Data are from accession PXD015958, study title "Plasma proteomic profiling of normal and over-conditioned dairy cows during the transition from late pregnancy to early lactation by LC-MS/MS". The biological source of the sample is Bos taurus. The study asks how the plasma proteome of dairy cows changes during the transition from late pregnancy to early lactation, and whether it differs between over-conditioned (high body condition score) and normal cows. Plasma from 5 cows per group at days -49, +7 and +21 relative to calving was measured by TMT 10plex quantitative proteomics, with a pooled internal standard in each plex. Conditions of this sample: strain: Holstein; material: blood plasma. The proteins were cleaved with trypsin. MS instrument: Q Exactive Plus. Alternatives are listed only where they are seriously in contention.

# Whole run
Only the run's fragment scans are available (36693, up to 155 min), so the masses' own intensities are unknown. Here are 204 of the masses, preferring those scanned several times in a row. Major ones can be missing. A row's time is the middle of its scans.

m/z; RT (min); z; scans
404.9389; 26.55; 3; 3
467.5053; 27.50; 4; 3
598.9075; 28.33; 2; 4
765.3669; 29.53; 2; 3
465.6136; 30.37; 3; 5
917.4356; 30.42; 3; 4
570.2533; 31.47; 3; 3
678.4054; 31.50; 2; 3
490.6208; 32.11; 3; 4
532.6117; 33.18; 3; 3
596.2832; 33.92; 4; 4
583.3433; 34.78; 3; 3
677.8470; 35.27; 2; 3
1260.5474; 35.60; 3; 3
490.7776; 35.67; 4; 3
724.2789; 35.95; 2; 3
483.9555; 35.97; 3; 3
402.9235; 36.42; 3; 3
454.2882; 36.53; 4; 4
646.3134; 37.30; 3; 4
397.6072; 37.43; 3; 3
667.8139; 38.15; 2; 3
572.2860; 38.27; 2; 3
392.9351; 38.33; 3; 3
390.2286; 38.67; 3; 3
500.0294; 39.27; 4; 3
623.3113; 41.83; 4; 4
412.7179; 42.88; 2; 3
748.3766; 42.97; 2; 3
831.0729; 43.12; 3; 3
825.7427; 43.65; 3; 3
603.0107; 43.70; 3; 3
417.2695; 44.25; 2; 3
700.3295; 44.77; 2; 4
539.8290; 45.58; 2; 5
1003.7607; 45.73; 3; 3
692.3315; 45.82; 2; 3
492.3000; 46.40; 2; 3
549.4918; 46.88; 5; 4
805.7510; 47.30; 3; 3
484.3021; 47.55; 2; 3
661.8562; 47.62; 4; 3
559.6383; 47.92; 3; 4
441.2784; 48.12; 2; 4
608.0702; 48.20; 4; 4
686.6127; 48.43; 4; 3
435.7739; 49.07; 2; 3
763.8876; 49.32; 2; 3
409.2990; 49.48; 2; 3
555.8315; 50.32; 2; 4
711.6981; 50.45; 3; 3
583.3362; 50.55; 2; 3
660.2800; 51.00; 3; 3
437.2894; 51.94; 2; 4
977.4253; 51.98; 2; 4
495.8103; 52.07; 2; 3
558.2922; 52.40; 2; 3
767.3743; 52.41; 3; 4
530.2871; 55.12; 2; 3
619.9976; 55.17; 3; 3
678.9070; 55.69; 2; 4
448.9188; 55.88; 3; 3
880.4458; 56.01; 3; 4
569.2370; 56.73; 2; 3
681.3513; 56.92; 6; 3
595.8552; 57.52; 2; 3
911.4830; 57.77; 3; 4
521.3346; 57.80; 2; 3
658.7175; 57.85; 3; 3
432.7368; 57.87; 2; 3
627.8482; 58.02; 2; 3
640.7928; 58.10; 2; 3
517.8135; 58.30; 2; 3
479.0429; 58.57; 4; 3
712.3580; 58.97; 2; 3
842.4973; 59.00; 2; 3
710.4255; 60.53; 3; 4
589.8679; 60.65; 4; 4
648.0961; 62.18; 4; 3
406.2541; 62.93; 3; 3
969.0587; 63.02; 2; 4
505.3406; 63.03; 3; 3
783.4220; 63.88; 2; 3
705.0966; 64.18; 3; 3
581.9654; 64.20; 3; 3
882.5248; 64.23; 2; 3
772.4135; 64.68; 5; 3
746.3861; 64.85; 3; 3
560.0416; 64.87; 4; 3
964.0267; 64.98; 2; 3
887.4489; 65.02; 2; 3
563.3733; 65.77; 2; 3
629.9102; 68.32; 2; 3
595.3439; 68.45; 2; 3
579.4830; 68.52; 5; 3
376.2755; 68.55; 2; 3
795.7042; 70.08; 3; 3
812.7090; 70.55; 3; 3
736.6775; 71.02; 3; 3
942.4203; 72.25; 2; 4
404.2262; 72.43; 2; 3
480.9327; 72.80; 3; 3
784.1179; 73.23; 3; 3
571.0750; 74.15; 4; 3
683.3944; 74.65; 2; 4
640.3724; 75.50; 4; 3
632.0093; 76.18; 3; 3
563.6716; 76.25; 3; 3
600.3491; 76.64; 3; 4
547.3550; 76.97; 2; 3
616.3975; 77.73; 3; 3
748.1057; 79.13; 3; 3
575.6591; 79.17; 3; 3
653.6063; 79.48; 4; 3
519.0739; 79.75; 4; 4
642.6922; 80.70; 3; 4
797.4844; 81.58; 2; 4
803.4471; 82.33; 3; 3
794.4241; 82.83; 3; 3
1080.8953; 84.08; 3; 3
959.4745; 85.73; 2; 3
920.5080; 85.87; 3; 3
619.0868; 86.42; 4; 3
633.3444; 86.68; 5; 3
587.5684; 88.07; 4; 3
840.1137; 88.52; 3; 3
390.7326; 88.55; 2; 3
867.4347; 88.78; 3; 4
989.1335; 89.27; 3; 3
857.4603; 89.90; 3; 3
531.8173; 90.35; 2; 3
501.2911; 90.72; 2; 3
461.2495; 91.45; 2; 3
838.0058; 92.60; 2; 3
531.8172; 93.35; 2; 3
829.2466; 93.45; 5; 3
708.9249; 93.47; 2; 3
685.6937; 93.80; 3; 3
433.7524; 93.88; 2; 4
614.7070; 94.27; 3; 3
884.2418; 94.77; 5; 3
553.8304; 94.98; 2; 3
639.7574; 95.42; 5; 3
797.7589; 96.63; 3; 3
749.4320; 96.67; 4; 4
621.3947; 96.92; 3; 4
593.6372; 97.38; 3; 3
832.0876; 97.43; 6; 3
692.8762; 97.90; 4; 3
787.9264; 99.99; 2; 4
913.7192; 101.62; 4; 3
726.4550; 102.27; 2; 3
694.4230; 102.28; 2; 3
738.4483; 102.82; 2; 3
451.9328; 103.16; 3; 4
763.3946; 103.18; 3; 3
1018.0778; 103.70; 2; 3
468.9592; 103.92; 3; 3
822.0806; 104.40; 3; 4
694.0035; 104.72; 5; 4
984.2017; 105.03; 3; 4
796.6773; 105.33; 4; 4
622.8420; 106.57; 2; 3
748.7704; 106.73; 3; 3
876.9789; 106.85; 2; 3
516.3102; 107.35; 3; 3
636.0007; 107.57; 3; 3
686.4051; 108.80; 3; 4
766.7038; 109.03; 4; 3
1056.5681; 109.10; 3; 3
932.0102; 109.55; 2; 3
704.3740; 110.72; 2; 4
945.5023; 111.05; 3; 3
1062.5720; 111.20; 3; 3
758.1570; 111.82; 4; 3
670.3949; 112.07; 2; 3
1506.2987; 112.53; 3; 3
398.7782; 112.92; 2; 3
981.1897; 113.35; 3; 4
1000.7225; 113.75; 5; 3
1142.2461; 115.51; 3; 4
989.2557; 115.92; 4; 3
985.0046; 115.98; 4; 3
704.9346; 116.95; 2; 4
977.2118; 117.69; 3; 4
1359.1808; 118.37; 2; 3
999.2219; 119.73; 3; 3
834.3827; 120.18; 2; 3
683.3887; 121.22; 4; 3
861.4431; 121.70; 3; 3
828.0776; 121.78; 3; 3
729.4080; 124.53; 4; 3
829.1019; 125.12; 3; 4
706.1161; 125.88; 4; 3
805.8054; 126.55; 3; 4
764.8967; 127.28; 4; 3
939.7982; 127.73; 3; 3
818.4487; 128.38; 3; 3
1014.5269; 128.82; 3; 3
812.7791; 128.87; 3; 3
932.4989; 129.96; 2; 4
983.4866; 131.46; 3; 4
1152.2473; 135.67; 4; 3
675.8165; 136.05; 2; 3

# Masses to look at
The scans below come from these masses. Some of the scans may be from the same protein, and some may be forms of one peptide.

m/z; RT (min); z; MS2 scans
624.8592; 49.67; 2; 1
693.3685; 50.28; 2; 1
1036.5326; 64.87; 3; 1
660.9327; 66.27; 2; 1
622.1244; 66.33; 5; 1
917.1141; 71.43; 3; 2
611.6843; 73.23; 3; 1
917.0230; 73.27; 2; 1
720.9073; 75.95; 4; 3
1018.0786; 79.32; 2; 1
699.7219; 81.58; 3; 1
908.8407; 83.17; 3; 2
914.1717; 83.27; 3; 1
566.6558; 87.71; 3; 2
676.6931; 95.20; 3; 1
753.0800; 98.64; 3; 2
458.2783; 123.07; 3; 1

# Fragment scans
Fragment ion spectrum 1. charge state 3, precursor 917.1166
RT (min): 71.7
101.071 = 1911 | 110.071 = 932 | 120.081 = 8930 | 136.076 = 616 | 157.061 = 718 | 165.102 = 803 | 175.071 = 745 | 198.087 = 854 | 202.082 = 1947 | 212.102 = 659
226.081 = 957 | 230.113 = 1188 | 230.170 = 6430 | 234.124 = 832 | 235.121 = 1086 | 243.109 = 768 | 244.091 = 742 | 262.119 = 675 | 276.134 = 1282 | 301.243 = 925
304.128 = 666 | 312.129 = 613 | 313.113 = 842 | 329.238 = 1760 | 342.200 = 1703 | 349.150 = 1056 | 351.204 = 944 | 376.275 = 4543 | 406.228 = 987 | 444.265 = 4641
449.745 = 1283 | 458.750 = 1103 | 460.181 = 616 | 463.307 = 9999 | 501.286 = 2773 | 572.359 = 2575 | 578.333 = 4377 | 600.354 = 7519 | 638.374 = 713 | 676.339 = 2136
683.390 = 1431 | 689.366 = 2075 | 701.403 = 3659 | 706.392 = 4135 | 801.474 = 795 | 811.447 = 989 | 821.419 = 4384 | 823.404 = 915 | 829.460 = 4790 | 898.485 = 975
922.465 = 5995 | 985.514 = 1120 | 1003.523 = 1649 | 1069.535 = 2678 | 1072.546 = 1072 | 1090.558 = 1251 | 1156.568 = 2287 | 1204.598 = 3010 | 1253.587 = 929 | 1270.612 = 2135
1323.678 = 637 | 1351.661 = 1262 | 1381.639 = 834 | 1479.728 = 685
Marked peaks: {"376.275": "y1", "463.307": "y2", "578.333": "y3", "706.392": "y4", "821.419": "y5", "922.465": "y6", "1069.535": "y7", "1156.568": "y8", "1270.612": "y9", "329.238": "b1", "444.265": "b2", "501.286": "b3", "600.354": "b4", "701.403": "b5", "829.460": "b6", "1003.523": "b8", "1090.558": "b9", "1204.598": "b10", "1351.661": "b11", "1479.728": "b12", "689.366": "y4-NH3", "1253.587": "y9-NH3", "1381.639": "y10-NH3", "683.390": "b5-H2O", "811.447": "b6-H2O", "898.485": "b7-H2O", "985.514": "b8-H2O", "1072.546": "b9-H2O", "301.243": "a1", "572.359": "a4", "1323.678": "a11", "157.061": "int SS-H2O", "175.071": "int SS", "202.082": "int SN", "212.102": "int TQ-H2O", "230.113": "int TQ", "234.124": "int NF-CO", "243.109": "int QN", "244.091": "int DQ", "262.119": "int NF", "276.134": "int FQ", "349.150": "int SNF", "101.071": "imm Q", "120.081": "imm F", "230.170": "whole tag"}
Putative peptide: (tmt)-VDGVTQSSSNFQNSFTDQDSK(tmt) [very strong, 99%]

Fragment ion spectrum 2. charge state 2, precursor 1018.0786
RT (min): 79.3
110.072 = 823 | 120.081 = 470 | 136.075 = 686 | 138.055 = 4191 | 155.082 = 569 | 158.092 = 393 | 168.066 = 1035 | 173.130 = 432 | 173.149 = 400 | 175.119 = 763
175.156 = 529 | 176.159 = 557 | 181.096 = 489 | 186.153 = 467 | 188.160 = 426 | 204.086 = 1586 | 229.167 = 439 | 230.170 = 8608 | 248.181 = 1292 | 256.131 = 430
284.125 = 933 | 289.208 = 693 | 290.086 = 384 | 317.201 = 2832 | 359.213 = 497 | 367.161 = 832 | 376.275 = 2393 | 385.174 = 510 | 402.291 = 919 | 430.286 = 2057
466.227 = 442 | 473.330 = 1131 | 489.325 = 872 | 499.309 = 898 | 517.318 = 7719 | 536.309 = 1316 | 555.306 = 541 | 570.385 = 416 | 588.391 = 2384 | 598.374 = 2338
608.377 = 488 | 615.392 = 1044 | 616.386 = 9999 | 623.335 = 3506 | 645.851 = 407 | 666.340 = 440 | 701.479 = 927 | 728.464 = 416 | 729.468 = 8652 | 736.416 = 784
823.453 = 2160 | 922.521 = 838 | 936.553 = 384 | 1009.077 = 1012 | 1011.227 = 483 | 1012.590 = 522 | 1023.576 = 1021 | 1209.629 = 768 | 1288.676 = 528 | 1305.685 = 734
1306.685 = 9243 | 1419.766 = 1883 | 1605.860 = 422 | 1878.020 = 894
Marked peaks: {"376.275": "y1", "536.309": "y2", "623.335": "y3", "736.416": "y4", "823.453": "y5", "922.521": "y6", "1023.576": "y7", "1209.629": "y9", "1306.685": "y10", "1419.766": "y11", "1605.860": "y13", "317.201": "b1", "430.286": "b2", "517.318": "b3", "616.386": "b4", "729.468": "b5", "1012.590": "b8", "1288.676": "y10-H2O", "499.309": "b3-H2O", "598.374": "b4-H2O", "289.208": "a1", "402.291": "a2", "489.325": "a3", "588.391": "a4", "701.479": "a5", "1009.077": "prec-H2O++", "155.082": "int PG", "284.125": "int PGE", "385.174": "int PGET", "230.170": "whole tag"}
Putative peptide: (tmt)-SLSVIPGETVSISC(cam)K(tmt) [very strong, 99%]

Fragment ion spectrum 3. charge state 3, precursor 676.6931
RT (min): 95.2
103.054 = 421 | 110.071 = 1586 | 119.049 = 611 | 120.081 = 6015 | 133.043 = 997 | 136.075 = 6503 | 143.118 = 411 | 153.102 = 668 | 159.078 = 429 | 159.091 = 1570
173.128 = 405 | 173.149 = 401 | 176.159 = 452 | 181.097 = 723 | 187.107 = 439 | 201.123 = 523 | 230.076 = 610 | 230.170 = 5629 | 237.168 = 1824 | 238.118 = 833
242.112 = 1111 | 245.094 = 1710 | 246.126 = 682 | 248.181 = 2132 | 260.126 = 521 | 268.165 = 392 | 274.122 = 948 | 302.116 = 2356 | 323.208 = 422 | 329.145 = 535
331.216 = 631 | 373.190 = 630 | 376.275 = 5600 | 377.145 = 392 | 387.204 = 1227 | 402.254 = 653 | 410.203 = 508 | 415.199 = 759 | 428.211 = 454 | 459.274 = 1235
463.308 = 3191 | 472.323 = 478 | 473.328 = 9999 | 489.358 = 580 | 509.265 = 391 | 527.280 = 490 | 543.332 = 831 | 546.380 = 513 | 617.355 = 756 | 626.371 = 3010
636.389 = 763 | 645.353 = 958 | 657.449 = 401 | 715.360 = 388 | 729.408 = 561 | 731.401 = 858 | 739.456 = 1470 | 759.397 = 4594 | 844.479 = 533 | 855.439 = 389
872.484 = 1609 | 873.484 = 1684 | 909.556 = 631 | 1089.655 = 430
Marked peaks: {"376.275": "y1", "473.328": "y2", "237.168": "y2++", "636.389": "y3", "159.078": "b2", "260.126": "b3", "242.112": "b3-H2O", "428.211": "b5-H2O", "527.280": "b6-H2O", "329.145": "int VND", "373.190": "int VC(cam)L", "377.145": "int NDF", "120.081": "imm F", "133.043": "imm C(cam)", "136.075": "imm Y", "230.170": "whole tag"}
Putative peptide: TGTVSVVC(cam)LVNDFYPK(tmt) [weak, 55%]

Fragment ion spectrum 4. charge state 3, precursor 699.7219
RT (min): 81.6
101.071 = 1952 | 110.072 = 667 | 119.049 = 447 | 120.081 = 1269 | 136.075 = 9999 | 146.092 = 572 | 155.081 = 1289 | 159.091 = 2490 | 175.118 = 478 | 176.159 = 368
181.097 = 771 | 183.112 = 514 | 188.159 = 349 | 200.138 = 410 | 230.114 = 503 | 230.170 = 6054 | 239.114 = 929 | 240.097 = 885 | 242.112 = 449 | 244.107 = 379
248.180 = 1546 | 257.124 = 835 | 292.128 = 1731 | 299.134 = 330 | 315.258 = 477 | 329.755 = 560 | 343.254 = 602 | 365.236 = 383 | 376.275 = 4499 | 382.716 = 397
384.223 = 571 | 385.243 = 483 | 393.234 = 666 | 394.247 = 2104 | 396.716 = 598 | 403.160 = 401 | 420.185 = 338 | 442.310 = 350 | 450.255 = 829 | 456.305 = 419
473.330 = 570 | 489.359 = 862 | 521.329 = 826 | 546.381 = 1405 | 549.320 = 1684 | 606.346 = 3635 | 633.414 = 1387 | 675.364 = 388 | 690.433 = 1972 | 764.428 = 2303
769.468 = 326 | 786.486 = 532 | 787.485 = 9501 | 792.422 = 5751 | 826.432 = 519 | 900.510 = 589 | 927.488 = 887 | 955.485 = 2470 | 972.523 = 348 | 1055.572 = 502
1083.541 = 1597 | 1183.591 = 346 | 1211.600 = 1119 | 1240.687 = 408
Marked peaks: no ion series assigned
Putative peptide: no confident match

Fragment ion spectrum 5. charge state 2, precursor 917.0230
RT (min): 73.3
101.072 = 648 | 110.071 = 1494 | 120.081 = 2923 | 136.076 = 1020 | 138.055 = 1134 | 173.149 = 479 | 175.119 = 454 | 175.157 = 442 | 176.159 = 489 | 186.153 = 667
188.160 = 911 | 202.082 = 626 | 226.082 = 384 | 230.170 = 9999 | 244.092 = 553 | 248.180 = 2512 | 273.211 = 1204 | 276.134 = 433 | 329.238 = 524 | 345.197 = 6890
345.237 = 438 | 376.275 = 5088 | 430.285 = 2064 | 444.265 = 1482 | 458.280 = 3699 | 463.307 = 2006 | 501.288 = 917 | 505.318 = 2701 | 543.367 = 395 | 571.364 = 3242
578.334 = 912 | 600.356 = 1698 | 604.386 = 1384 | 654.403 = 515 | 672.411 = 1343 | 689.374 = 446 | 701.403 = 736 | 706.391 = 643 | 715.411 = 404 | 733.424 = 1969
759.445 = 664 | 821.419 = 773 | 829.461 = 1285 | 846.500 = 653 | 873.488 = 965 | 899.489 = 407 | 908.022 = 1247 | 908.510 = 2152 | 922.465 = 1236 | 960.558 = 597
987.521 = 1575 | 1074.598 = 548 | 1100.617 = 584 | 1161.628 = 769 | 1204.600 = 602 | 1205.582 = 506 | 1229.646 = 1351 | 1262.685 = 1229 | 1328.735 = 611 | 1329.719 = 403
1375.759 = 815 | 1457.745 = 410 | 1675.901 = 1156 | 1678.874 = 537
Marked peaks: {"376.275": "y1", "505.318": "y2", "604.386": "y3", "733.424": "y4", "846.500": "y5", "960.558": "y6", "1074.598": "y7", "1161.628": "y8", "1262.685": "y9", "1375.759": "y10", "345.197": "b1", "458.280": "b2", "571.364": "b3", "672.411": "b4", "759.445": "b5", "873.488": "b6", "987.521": "b7", "1100.617": "b8", "1229.646": "b9", "1328.735": "b10", "1457.745": "b11", "715.411": "y4-H2O", "654.403": "b4-H2O", "430.285": "a2", "543.367": "a3", "908.022": "prec-H2O++", "908.510": "prec-NH3++", "202.082": "int SN", "230.170": "whole tag"}
Putative peptide: (tmt)-DILTSNNIEVEK(tmt) [very strong, 99%]

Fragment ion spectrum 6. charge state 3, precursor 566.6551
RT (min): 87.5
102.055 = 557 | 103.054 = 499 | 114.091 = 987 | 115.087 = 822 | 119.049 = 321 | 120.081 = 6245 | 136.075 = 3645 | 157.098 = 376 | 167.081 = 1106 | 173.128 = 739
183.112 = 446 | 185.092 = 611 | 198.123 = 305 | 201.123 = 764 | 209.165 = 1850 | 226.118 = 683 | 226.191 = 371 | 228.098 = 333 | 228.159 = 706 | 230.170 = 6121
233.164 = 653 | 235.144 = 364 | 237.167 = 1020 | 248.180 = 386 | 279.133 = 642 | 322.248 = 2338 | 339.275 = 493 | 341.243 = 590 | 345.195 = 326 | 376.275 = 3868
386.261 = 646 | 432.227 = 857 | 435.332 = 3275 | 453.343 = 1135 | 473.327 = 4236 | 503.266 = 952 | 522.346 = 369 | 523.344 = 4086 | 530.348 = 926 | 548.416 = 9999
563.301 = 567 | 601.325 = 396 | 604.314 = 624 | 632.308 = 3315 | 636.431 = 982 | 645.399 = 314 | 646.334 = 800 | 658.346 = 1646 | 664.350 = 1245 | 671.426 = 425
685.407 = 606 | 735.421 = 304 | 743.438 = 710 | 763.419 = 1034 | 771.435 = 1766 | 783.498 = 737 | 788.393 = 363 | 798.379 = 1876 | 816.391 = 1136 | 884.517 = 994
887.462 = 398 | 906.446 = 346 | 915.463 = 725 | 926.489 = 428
Marked peaks: {"376.275": "y1", "523.344": "y2", "636.431": "y3", "783.498": "y4", "432.227": "b2", "503.266": "b3", "632.308": "b4", "816.391": "b6", "915.463": "b7", "798.379": "b6-H2O", "604.314": "a4", "788.393": "a6", "887.462": "a7", "102.055": "imm E", "120.081": "imm F", "230.170": "whole tag"}
Putative peptide: (tmt)-SDAEPSVFLFK(tmt) [very strong, 99%]

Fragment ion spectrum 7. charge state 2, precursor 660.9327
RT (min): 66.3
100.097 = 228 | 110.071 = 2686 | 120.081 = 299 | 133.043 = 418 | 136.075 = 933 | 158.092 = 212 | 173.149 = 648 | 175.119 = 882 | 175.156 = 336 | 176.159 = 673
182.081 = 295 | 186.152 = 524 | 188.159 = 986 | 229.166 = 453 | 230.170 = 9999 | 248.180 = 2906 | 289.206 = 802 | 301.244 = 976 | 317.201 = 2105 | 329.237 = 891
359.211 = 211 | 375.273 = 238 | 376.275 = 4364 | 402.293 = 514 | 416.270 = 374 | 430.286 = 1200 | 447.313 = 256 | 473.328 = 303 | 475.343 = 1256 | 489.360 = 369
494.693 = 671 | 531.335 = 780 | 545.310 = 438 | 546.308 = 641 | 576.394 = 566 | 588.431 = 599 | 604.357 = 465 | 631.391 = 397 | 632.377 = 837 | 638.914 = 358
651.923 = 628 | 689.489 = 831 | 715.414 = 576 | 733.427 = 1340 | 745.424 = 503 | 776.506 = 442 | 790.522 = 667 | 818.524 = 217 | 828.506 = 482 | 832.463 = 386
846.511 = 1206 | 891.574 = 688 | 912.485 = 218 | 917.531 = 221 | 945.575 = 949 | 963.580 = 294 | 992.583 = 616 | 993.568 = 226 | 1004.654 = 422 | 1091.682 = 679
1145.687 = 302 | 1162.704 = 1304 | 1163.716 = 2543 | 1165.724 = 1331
Marked peaks: {"376.275": "y1", "475.343": "y2", "588.431": "y3", "790.522": "y5", "891.574": "y6", "1004.654": "y7", "317.201": "b1", "430.286": "b2", "531.335": "b3", "632.377": "b4", "733.427": "b5", "846.511": "b6", "945.575": "b7", "715.414": "b5-H2O", "828.506": "b6-H2O", "289.206": "a1", "402.293": "a2", "651.923": "prec-H2O++", "230.170": "whole tag"}
Putative peptide: (tmt)-SLTTTLVK(tmt) [strong, 90%]

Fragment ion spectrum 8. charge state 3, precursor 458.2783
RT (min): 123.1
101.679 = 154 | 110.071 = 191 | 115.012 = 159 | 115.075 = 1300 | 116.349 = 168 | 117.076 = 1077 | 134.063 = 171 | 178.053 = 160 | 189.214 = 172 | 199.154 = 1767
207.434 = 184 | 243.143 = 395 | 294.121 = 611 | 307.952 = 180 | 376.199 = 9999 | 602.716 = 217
Marked peaks: no ion series assigned
Putative peptide: unknown

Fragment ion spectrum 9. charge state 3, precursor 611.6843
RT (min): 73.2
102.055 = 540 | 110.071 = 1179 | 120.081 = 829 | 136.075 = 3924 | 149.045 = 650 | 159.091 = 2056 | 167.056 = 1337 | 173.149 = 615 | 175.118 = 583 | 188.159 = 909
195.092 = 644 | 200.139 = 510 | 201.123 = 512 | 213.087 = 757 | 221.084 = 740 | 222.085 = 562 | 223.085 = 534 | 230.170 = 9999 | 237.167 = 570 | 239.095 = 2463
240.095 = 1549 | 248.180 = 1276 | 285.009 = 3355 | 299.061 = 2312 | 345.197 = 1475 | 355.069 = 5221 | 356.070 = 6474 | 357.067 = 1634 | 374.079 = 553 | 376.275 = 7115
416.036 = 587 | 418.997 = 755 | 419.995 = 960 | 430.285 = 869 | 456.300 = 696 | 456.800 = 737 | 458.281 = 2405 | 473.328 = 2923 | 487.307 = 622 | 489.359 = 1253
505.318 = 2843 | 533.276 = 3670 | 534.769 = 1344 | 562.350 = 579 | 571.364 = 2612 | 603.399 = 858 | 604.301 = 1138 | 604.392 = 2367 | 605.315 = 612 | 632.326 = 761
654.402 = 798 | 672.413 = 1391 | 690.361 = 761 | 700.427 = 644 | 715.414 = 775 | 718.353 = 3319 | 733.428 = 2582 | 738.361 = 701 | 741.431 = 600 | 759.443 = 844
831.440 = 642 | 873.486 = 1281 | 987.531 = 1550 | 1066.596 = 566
The same neutral mass as scan 5, at another charge and at about the same time. Shared peaks include that scan's b4, b5, b6, b7, y1, y2, y3 and y4.
Marked peaks: {"376.275": "y1", "505.318": "y2", "604.392": "y3", "733.428": "y4", "345.197": "b1", "458.281": "b2", "571.364": "b3", "672.413": "b4", "759.443": "b5", "873.486": "b6", "987.531": "b7", "487.307": "y2-H2O", "715.414": "y4-H2O", "654.402": "b4-H2O", "741.431": "b5-H2O", "430.285": "a2", "102.055": "imm E", "230.170": "whole tag"}
Putative peptide: (tmt)-DILTSNNIEVEK(tmt) [very strong, 99%]

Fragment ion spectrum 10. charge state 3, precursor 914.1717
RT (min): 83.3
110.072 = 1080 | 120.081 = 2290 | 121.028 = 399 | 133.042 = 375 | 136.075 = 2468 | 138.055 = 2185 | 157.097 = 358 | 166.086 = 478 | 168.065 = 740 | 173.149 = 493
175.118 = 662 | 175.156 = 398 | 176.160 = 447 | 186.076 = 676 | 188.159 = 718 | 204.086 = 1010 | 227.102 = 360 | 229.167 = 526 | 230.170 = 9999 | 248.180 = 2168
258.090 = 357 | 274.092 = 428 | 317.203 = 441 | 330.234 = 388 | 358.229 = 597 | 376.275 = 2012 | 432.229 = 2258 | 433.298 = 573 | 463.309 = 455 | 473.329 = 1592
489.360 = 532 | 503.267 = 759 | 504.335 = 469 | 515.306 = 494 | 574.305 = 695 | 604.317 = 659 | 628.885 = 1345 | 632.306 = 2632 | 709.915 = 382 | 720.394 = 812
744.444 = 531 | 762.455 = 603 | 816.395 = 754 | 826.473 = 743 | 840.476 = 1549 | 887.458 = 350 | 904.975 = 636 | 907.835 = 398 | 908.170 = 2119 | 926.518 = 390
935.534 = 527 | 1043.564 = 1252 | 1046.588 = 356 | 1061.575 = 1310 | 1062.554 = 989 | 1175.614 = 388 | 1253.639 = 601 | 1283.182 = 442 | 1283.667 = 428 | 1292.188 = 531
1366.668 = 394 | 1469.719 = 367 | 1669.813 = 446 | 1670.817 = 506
Marked peaks: no ion series assigned
Putative peptide: unknown

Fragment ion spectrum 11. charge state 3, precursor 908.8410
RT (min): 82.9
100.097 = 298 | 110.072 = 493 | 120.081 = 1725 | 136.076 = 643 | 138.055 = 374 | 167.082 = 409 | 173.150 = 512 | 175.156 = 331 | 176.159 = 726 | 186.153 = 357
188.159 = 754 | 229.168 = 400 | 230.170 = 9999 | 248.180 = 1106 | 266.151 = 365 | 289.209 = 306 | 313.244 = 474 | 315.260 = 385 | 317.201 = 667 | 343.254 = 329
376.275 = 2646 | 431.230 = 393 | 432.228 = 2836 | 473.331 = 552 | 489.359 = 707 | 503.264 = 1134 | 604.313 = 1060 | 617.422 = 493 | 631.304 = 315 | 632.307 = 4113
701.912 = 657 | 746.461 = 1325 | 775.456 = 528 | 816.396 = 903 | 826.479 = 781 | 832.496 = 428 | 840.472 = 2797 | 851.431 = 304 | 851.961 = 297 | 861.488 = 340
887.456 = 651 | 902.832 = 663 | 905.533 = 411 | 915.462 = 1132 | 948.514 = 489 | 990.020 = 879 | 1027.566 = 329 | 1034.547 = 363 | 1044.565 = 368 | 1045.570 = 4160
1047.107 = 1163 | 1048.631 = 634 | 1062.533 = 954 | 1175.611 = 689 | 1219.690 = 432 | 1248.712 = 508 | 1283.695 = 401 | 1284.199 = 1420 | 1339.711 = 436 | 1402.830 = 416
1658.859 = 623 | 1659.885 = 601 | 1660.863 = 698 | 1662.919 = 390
Against scan 6, the neutral mass is about 1026.56 Da heavier. Recurring here: scan 6's b2, b3, b4, b6, b7 and y1.
Marked peaks: {"376.275": "y1", "489.359": "y2", "617.422": "y3", "746.461": "y4", "861.488": "y5", "948.514": "y6", "1045.570": "y7", "1402.830": "y8", "701.912": "y8++", "775.456": "y9++", "905.533": "y11++", "1047.107": "y14++", "317.201": "b1", "432.228": "b2", "503.264": "b3", "632.307": "b4", "816.396": "b6", "915.462": "b7", "1062.533": "b8", "1175.611": "b9", "840.472": "b11++", "990.020": "b14++", "1027.566": "y7-H2O", "1662.919": "b11-NH3", "289.209": "a1", "604.313": "a4", "902.832": "prec-H2O+++", "431.230": "int PSVF", "120.081": "imm F", "230.170": "whole tag"}
Putative peptide: (tmt)-SDAEPSVFLFK(tmt)PSDEQLK(tmt) [very strong, 99%]

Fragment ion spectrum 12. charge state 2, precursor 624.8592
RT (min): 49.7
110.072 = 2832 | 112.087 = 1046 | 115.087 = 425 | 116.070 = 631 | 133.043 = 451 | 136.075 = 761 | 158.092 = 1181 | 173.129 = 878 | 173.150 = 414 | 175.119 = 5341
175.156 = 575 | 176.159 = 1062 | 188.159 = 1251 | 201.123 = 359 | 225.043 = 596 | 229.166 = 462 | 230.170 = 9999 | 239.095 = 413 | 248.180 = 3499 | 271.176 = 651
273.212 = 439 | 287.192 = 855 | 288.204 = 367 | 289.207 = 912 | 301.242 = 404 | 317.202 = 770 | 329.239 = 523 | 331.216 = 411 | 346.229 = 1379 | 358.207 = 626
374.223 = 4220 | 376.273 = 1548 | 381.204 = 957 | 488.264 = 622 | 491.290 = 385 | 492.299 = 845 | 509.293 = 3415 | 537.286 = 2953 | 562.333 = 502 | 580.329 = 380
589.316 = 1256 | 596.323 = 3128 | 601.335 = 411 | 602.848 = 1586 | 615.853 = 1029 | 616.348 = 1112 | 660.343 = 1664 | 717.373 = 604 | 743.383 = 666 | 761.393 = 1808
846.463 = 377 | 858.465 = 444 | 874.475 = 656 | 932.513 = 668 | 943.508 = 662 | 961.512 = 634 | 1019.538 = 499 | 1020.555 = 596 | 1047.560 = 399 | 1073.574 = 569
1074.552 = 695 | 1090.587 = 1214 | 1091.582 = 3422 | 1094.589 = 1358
Marked peaks: {"175.119": "y1", "331.216": "y2", "317.202": "b1", "374.223": "b2", "589.316": "b5", "660.343": "b6", "761.393": "b7", "158.092": "y1-NH3", "743.383": "b7-H2O", "289.207": "a1", "346.229": "a2", "112.087": "imm R-NH3", "230.170": "whole tag"}
Putative peptide: (tmt)-SGGASATGPRR as its M+3 isotope [strong, 90%]

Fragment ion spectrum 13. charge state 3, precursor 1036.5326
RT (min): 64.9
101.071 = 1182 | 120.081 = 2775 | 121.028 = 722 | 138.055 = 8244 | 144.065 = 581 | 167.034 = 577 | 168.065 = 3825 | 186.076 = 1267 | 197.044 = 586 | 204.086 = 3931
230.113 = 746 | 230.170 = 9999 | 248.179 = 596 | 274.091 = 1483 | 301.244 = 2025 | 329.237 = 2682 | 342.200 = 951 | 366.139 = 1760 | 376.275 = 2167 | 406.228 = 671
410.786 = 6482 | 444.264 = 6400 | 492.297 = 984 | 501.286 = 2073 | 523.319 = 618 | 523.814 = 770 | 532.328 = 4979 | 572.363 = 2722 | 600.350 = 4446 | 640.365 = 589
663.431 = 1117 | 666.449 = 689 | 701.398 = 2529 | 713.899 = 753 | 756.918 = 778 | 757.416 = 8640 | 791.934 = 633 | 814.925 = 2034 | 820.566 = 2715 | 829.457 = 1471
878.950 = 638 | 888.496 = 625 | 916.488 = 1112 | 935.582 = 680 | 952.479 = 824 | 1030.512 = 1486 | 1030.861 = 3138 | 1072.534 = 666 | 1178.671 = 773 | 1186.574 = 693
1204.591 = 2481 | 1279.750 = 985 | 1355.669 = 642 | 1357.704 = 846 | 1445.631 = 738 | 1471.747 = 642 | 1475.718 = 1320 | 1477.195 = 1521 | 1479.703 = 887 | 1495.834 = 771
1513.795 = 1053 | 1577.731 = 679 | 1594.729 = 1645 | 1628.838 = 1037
Against scan 1, this peptide measures about 358.25 Da heavier. Recurring here: scan 1's b2, b3, b4, b5, b6, b10, b12 and y1. Shifted by that mass: scan 1's y9 to 1628.838 (y10 here).
Marked peaks: {"376.275": "y1", "820.566": "y3", "410.786": "y3++", "935.582": "y4", "532.328": "y5++", "1178.671": "y6", "640.365": "y7++", "713.899": "y8++", "1513.795": "y9", "757.416": "y9++", "1628.838": "y10", "814.925": "y10++", "878.950": "y11++", "952.479": "y12++", "329.237": "b1", "444.264": "b2", "501.286": "b3", "600.350": "b4", "701.398": "b5", "829.457": "b6", "916.488": "b7", "1204.591": "b10", "1479.703": "b12", "1594.729": "b13", "523.319": "y5-H2O++", "523.814": "y5-NH3++", "1495.834": "y9-H2O", "1072.534": "b9-H2O", "1186.574": "b10-H2O", "1577.731": "b13-NH3", "301.244": "a1", "888.496": "a7", "1030.512": "prec-H2O+++", "1030.861": "prec-NH3+++", "230.113": "int TQ", "101.071": "imm Q", "120.081": "imm F", "230.170": "whole tag"}
Putative peptide: (tmt)-VDGVTQSSSNFQN(deam)SFTDQDSK(tmt)K(tmt) [very strong, 98%]

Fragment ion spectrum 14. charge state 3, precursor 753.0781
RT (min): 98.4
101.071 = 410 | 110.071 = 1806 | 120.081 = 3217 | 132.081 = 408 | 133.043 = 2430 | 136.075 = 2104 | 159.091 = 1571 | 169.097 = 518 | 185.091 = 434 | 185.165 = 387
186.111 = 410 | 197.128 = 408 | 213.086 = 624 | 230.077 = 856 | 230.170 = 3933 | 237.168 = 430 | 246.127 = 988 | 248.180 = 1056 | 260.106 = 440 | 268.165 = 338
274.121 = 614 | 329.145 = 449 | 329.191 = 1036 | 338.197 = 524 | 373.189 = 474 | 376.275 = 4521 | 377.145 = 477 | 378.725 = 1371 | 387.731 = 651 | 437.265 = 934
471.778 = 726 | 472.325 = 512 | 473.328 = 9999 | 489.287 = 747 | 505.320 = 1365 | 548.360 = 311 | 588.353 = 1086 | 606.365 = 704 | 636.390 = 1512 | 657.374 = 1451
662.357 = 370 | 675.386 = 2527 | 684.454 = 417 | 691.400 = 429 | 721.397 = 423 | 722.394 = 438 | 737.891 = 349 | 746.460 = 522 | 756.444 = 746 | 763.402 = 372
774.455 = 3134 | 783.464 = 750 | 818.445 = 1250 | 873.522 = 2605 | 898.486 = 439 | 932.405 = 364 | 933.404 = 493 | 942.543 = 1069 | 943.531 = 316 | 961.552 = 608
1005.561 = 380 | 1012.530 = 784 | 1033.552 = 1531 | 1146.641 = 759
Marked peaks: {"376.275": "y1", "473.328": "y2", "237.168": "y2++", "636.390": "y3", "783.464": "y4", "898.486": "y5", "1012.530": "y6", "489.287": "b3", "588.353": "b4", "675.386": "b5", "774.455": "b6", "873.522": "b7", "1033.552": "b8", "1146.641": "b9", "657.374": "b5-H2O", "756.444": "b6-H2O", "746.460": "a6", "1005.561": "a8", "230.077": "int ND", "246.127": "int C(cam)L-CO", "260.106": "int VC(cam)", "274.121": "int C(cam)L", "329.145": "int VND", "373.189": "int VC(cam)L", "377.145": "int NDF", "120.081": "imm F", "133.043": "imm C(cam)", "136.075": "imm Y", "230.170": "whole tag"}
Putative peptide: (tmt)-TGTVSVVC(cam)LVNDFYPK(tmt) [very strong, 99%]

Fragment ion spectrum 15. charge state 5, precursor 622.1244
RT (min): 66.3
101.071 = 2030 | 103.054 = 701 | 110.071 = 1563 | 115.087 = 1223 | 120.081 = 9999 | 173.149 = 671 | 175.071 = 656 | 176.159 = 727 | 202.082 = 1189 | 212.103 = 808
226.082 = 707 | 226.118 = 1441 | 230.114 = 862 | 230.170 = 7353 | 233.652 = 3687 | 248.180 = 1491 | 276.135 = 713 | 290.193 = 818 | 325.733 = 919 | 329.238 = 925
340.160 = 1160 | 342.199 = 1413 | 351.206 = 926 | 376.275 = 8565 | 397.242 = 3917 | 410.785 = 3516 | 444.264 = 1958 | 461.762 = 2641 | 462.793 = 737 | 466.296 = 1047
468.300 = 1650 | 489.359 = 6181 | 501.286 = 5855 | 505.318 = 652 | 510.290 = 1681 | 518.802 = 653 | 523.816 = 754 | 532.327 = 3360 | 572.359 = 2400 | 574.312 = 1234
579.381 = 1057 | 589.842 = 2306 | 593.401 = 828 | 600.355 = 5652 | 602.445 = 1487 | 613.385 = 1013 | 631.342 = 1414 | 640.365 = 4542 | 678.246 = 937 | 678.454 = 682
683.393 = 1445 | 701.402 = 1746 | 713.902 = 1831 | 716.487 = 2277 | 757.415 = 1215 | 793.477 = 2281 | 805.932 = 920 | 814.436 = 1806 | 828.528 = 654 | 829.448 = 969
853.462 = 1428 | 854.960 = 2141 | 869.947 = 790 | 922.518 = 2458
Compared with scan 13, the neutral mass is about 0.99 Da lighter. Recurring here: that scan's b4, b5, y1, y3++, y5++, y7++, y8++ and y9++. Moved by the same mass, divided by the ion's charge: that scan's y10++ to 814.436.
Marked peaks: {"376.275": "y1", "410.785": "y3++", "468.300": "y4++", "532.327": "y5++", "589.842": "y6++", "640.365": "y7++", "713.902": "y8++", "757.415": "y9++", "814.436": "y10++", "329.238": "b1", "444.264": "b2", "501.286": "b3", "600.355": "b4", "701.402": "b5", "523.816": "y5-NH3++", "869.947": "y11-NH3++", "683.393": "b5-H2O", "572.359": "a4", "175.071": "int SS", "202.082": "int SN", "212.103": "int TQ-H2O", "230.114": "int TQ", "276.135": "int FQ", "101.071": "imm Q", "120.081": "imm F", "230.170": "whole tag"}
Putative peptide: (tmt)-VDGVTQSSSNFQNSFTDQDSK(tmt)K(tmt) [very strong, 99%]

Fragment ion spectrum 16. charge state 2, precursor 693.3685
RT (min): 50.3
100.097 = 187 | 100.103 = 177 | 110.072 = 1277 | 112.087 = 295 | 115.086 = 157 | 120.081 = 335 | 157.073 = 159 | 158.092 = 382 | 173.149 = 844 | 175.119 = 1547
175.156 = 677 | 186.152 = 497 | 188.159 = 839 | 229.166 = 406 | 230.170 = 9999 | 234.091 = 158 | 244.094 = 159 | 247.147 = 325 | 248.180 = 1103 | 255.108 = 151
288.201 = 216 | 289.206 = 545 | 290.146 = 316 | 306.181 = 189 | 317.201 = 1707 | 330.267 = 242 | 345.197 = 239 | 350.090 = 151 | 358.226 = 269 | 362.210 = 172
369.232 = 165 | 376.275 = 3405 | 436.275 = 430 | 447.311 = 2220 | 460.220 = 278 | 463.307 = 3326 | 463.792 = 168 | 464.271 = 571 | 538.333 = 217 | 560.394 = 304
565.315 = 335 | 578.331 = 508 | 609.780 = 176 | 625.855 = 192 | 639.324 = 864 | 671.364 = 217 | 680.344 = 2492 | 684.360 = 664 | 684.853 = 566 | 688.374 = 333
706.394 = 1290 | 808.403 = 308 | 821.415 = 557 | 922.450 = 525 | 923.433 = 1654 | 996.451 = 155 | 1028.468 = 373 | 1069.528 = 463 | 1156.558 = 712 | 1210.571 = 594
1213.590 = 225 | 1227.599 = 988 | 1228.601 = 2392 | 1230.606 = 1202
Against scan 1, this peptide measures about 1363.61 Da lighter. Shared peaks include scan 1's y1, y2, y3, y4, y5, y6 and y7.
Marked peaks: {"376.275": "y1", "463.307": "y2", "578.331": "y3", "706.394": "y4", "821.415": "y5", "922.450": "y6", "1069.528": "y7", "317.201": "b1", "464.271": "b2", "565.315": "b3", "680.344": "b4", "808.403": "b5", "923.433": "b6", "688.374": "y4-H2O", "289.206": "a1", "436.275": "a2", "684.360": "prec-H2O++", "684.853": "prec-NH3++", "120.081": "imm F", "230.170": "whole tag"}
Putative peptide: (tmt)-SFTDQDSK(tmt) [very strong, 99%]

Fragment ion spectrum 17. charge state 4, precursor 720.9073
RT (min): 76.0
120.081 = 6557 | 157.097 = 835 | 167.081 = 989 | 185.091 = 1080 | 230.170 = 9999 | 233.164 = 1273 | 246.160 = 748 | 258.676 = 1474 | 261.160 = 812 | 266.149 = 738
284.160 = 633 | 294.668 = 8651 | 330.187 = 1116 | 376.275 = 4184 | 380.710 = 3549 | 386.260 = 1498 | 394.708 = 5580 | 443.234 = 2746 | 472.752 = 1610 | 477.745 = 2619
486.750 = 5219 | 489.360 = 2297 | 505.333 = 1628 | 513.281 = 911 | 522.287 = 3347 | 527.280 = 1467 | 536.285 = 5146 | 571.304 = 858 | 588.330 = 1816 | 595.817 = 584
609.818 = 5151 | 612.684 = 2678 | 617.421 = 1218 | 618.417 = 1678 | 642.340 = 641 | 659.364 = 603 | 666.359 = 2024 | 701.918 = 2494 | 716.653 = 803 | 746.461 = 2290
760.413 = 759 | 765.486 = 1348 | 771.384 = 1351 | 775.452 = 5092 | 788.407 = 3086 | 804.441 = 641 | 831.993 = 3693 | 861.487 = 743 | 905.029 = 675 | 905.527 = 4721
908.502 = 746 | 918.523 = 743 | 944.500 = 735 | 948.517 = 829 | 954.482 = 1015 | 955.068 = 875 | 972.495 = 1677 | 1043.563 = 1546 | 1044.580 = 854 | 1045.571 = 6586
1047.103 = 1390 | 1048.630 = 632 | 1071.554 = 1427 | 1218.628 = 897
Against scan 11, the neutral mass is about 156.10 Da heavier. Recurring here: scan 11's y4, y5, y6, y7, y8++, y9++, y11++ and y14++. Moved by the same mass: that scan's b2 to 588.330 (b3 here), b3 to 659.364 (b4 here), b4 to 788.407 (b5 here), b6 to 972.495 (b7 here), b7 to 1071.554 (b8 here).
Marked peaks: {"376.275": "y1", "489.360": "y2", "617.421": "y3", "746.461": "y4", "861.487": "y5", "948.517": "y6", "1045.571": "y7", "701.918": "y8++", "775.452": "y9++", "831.993": "y10++", "905.527": "y11++", "955.068": "y12++", "1047.103": "y14++", "588.330": "b3", "294.668": "b3++", "659.364": "b4", "330.187": "b4++", "788.407": "b5", "394.708": "b5++", "443.234": "b6++", "972.495": "b7", "486.750": "b7++", "1071.554": "b8", "536.285": "b8++", "1218.628": "b9", "609.818": "b9++", "666.359": "b10++", "918.523": "b12++", "612.684": "b12+++", "571.304": "b3-NH3", "642.340": "b4-NH3", "771.384": "b5-NH3", "954.482": "b7-H2O", "477.745": "b7-H2O++", "527.280": "b8-H2O++", "760.413": "a5", "944.500": "a7", "1043.563": "a8", "716.653": "prec-NH3++++", "157.097": "int PS-CO", "167.081": "int PS-H2O", "185.091": "int PS", "233.164": "int FL-CO", "261.160": "int FL", "266.149": "int PSV-H2O", "284.160": "int PSV", "505.333": "int FK(tmt)", "618.417": "int LFK(tmt)", "765.486": "int FLFK(tmt)", "120.081": "imm F", "230.170": "whole tag"}
Putative peptide: (tmt)-RSDAEPSVFLFK(tmt)PSDEQLK(tmt) [very strong, 99%]

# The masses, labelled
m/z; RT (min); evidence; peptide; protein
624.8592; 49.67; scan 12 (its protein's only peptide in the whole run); (tmt)-SGGASATGPRR as its M+3 isotope; USP19 (rests on one peptide)
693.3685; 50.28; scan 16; (tmt)-SFTDQDSK(tmt); IGK
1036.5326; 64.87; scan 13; (tmt)-VDGVTQSSSNFQN(deam)SFTDQDSK(tmt)K(tmt); IGK
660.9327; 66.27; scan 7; (tmt)-SLTTTLVK(tmt); IGK
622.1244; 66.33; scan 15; (tmt)-VDGVTQSSSNFQNSFTDQDSK(tmt)K(tmt); IGK
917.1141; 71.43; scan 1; (tmt)-VDGVTQSSSNFQNSFTDQDSK(tmt); IGK
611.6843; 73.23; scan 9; (tmt)-DILTSNNIEVEK(tmt); APOD
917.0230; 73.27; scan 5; (tmt)-DILTSNNIEVEK(tmt); APOD
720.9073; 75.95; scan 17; (tmt)-RSDAEPSVFLFK(tmt)PSDEQLK(tmt); IGK
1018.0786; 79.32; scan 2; (tmt)-SLSVIPGETVSISC(cam)K(tmt); a variant or close relative of IGK
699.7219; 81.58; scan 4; no label; -
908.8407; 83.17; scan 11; (tmt)-SDAEPSVFLFK(tmt)PSDEQLK(tmt); IGK
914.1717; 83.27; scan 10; no label; -
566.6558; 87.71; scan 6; (tmt)-SDAEPSVFLFK(tmt); IGK
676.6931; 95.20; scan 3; TGTVSVVC(cam)LVNDFYPK(tmt) (uncertain); IGK, if the peptide is right
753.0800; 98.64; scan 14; (tmt)-TGTVSVVC(cam)LVNDFYPK(tmt); IGK
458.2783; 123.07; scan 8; no label; -

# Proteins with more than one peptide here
- Scans 1, 2, 6, 7, 11, 13, 14, 15, 16 and 17: 9 peptides of IGK protein (IGK, Q05B55) or of its close relatives. Scan 3 may belong here too.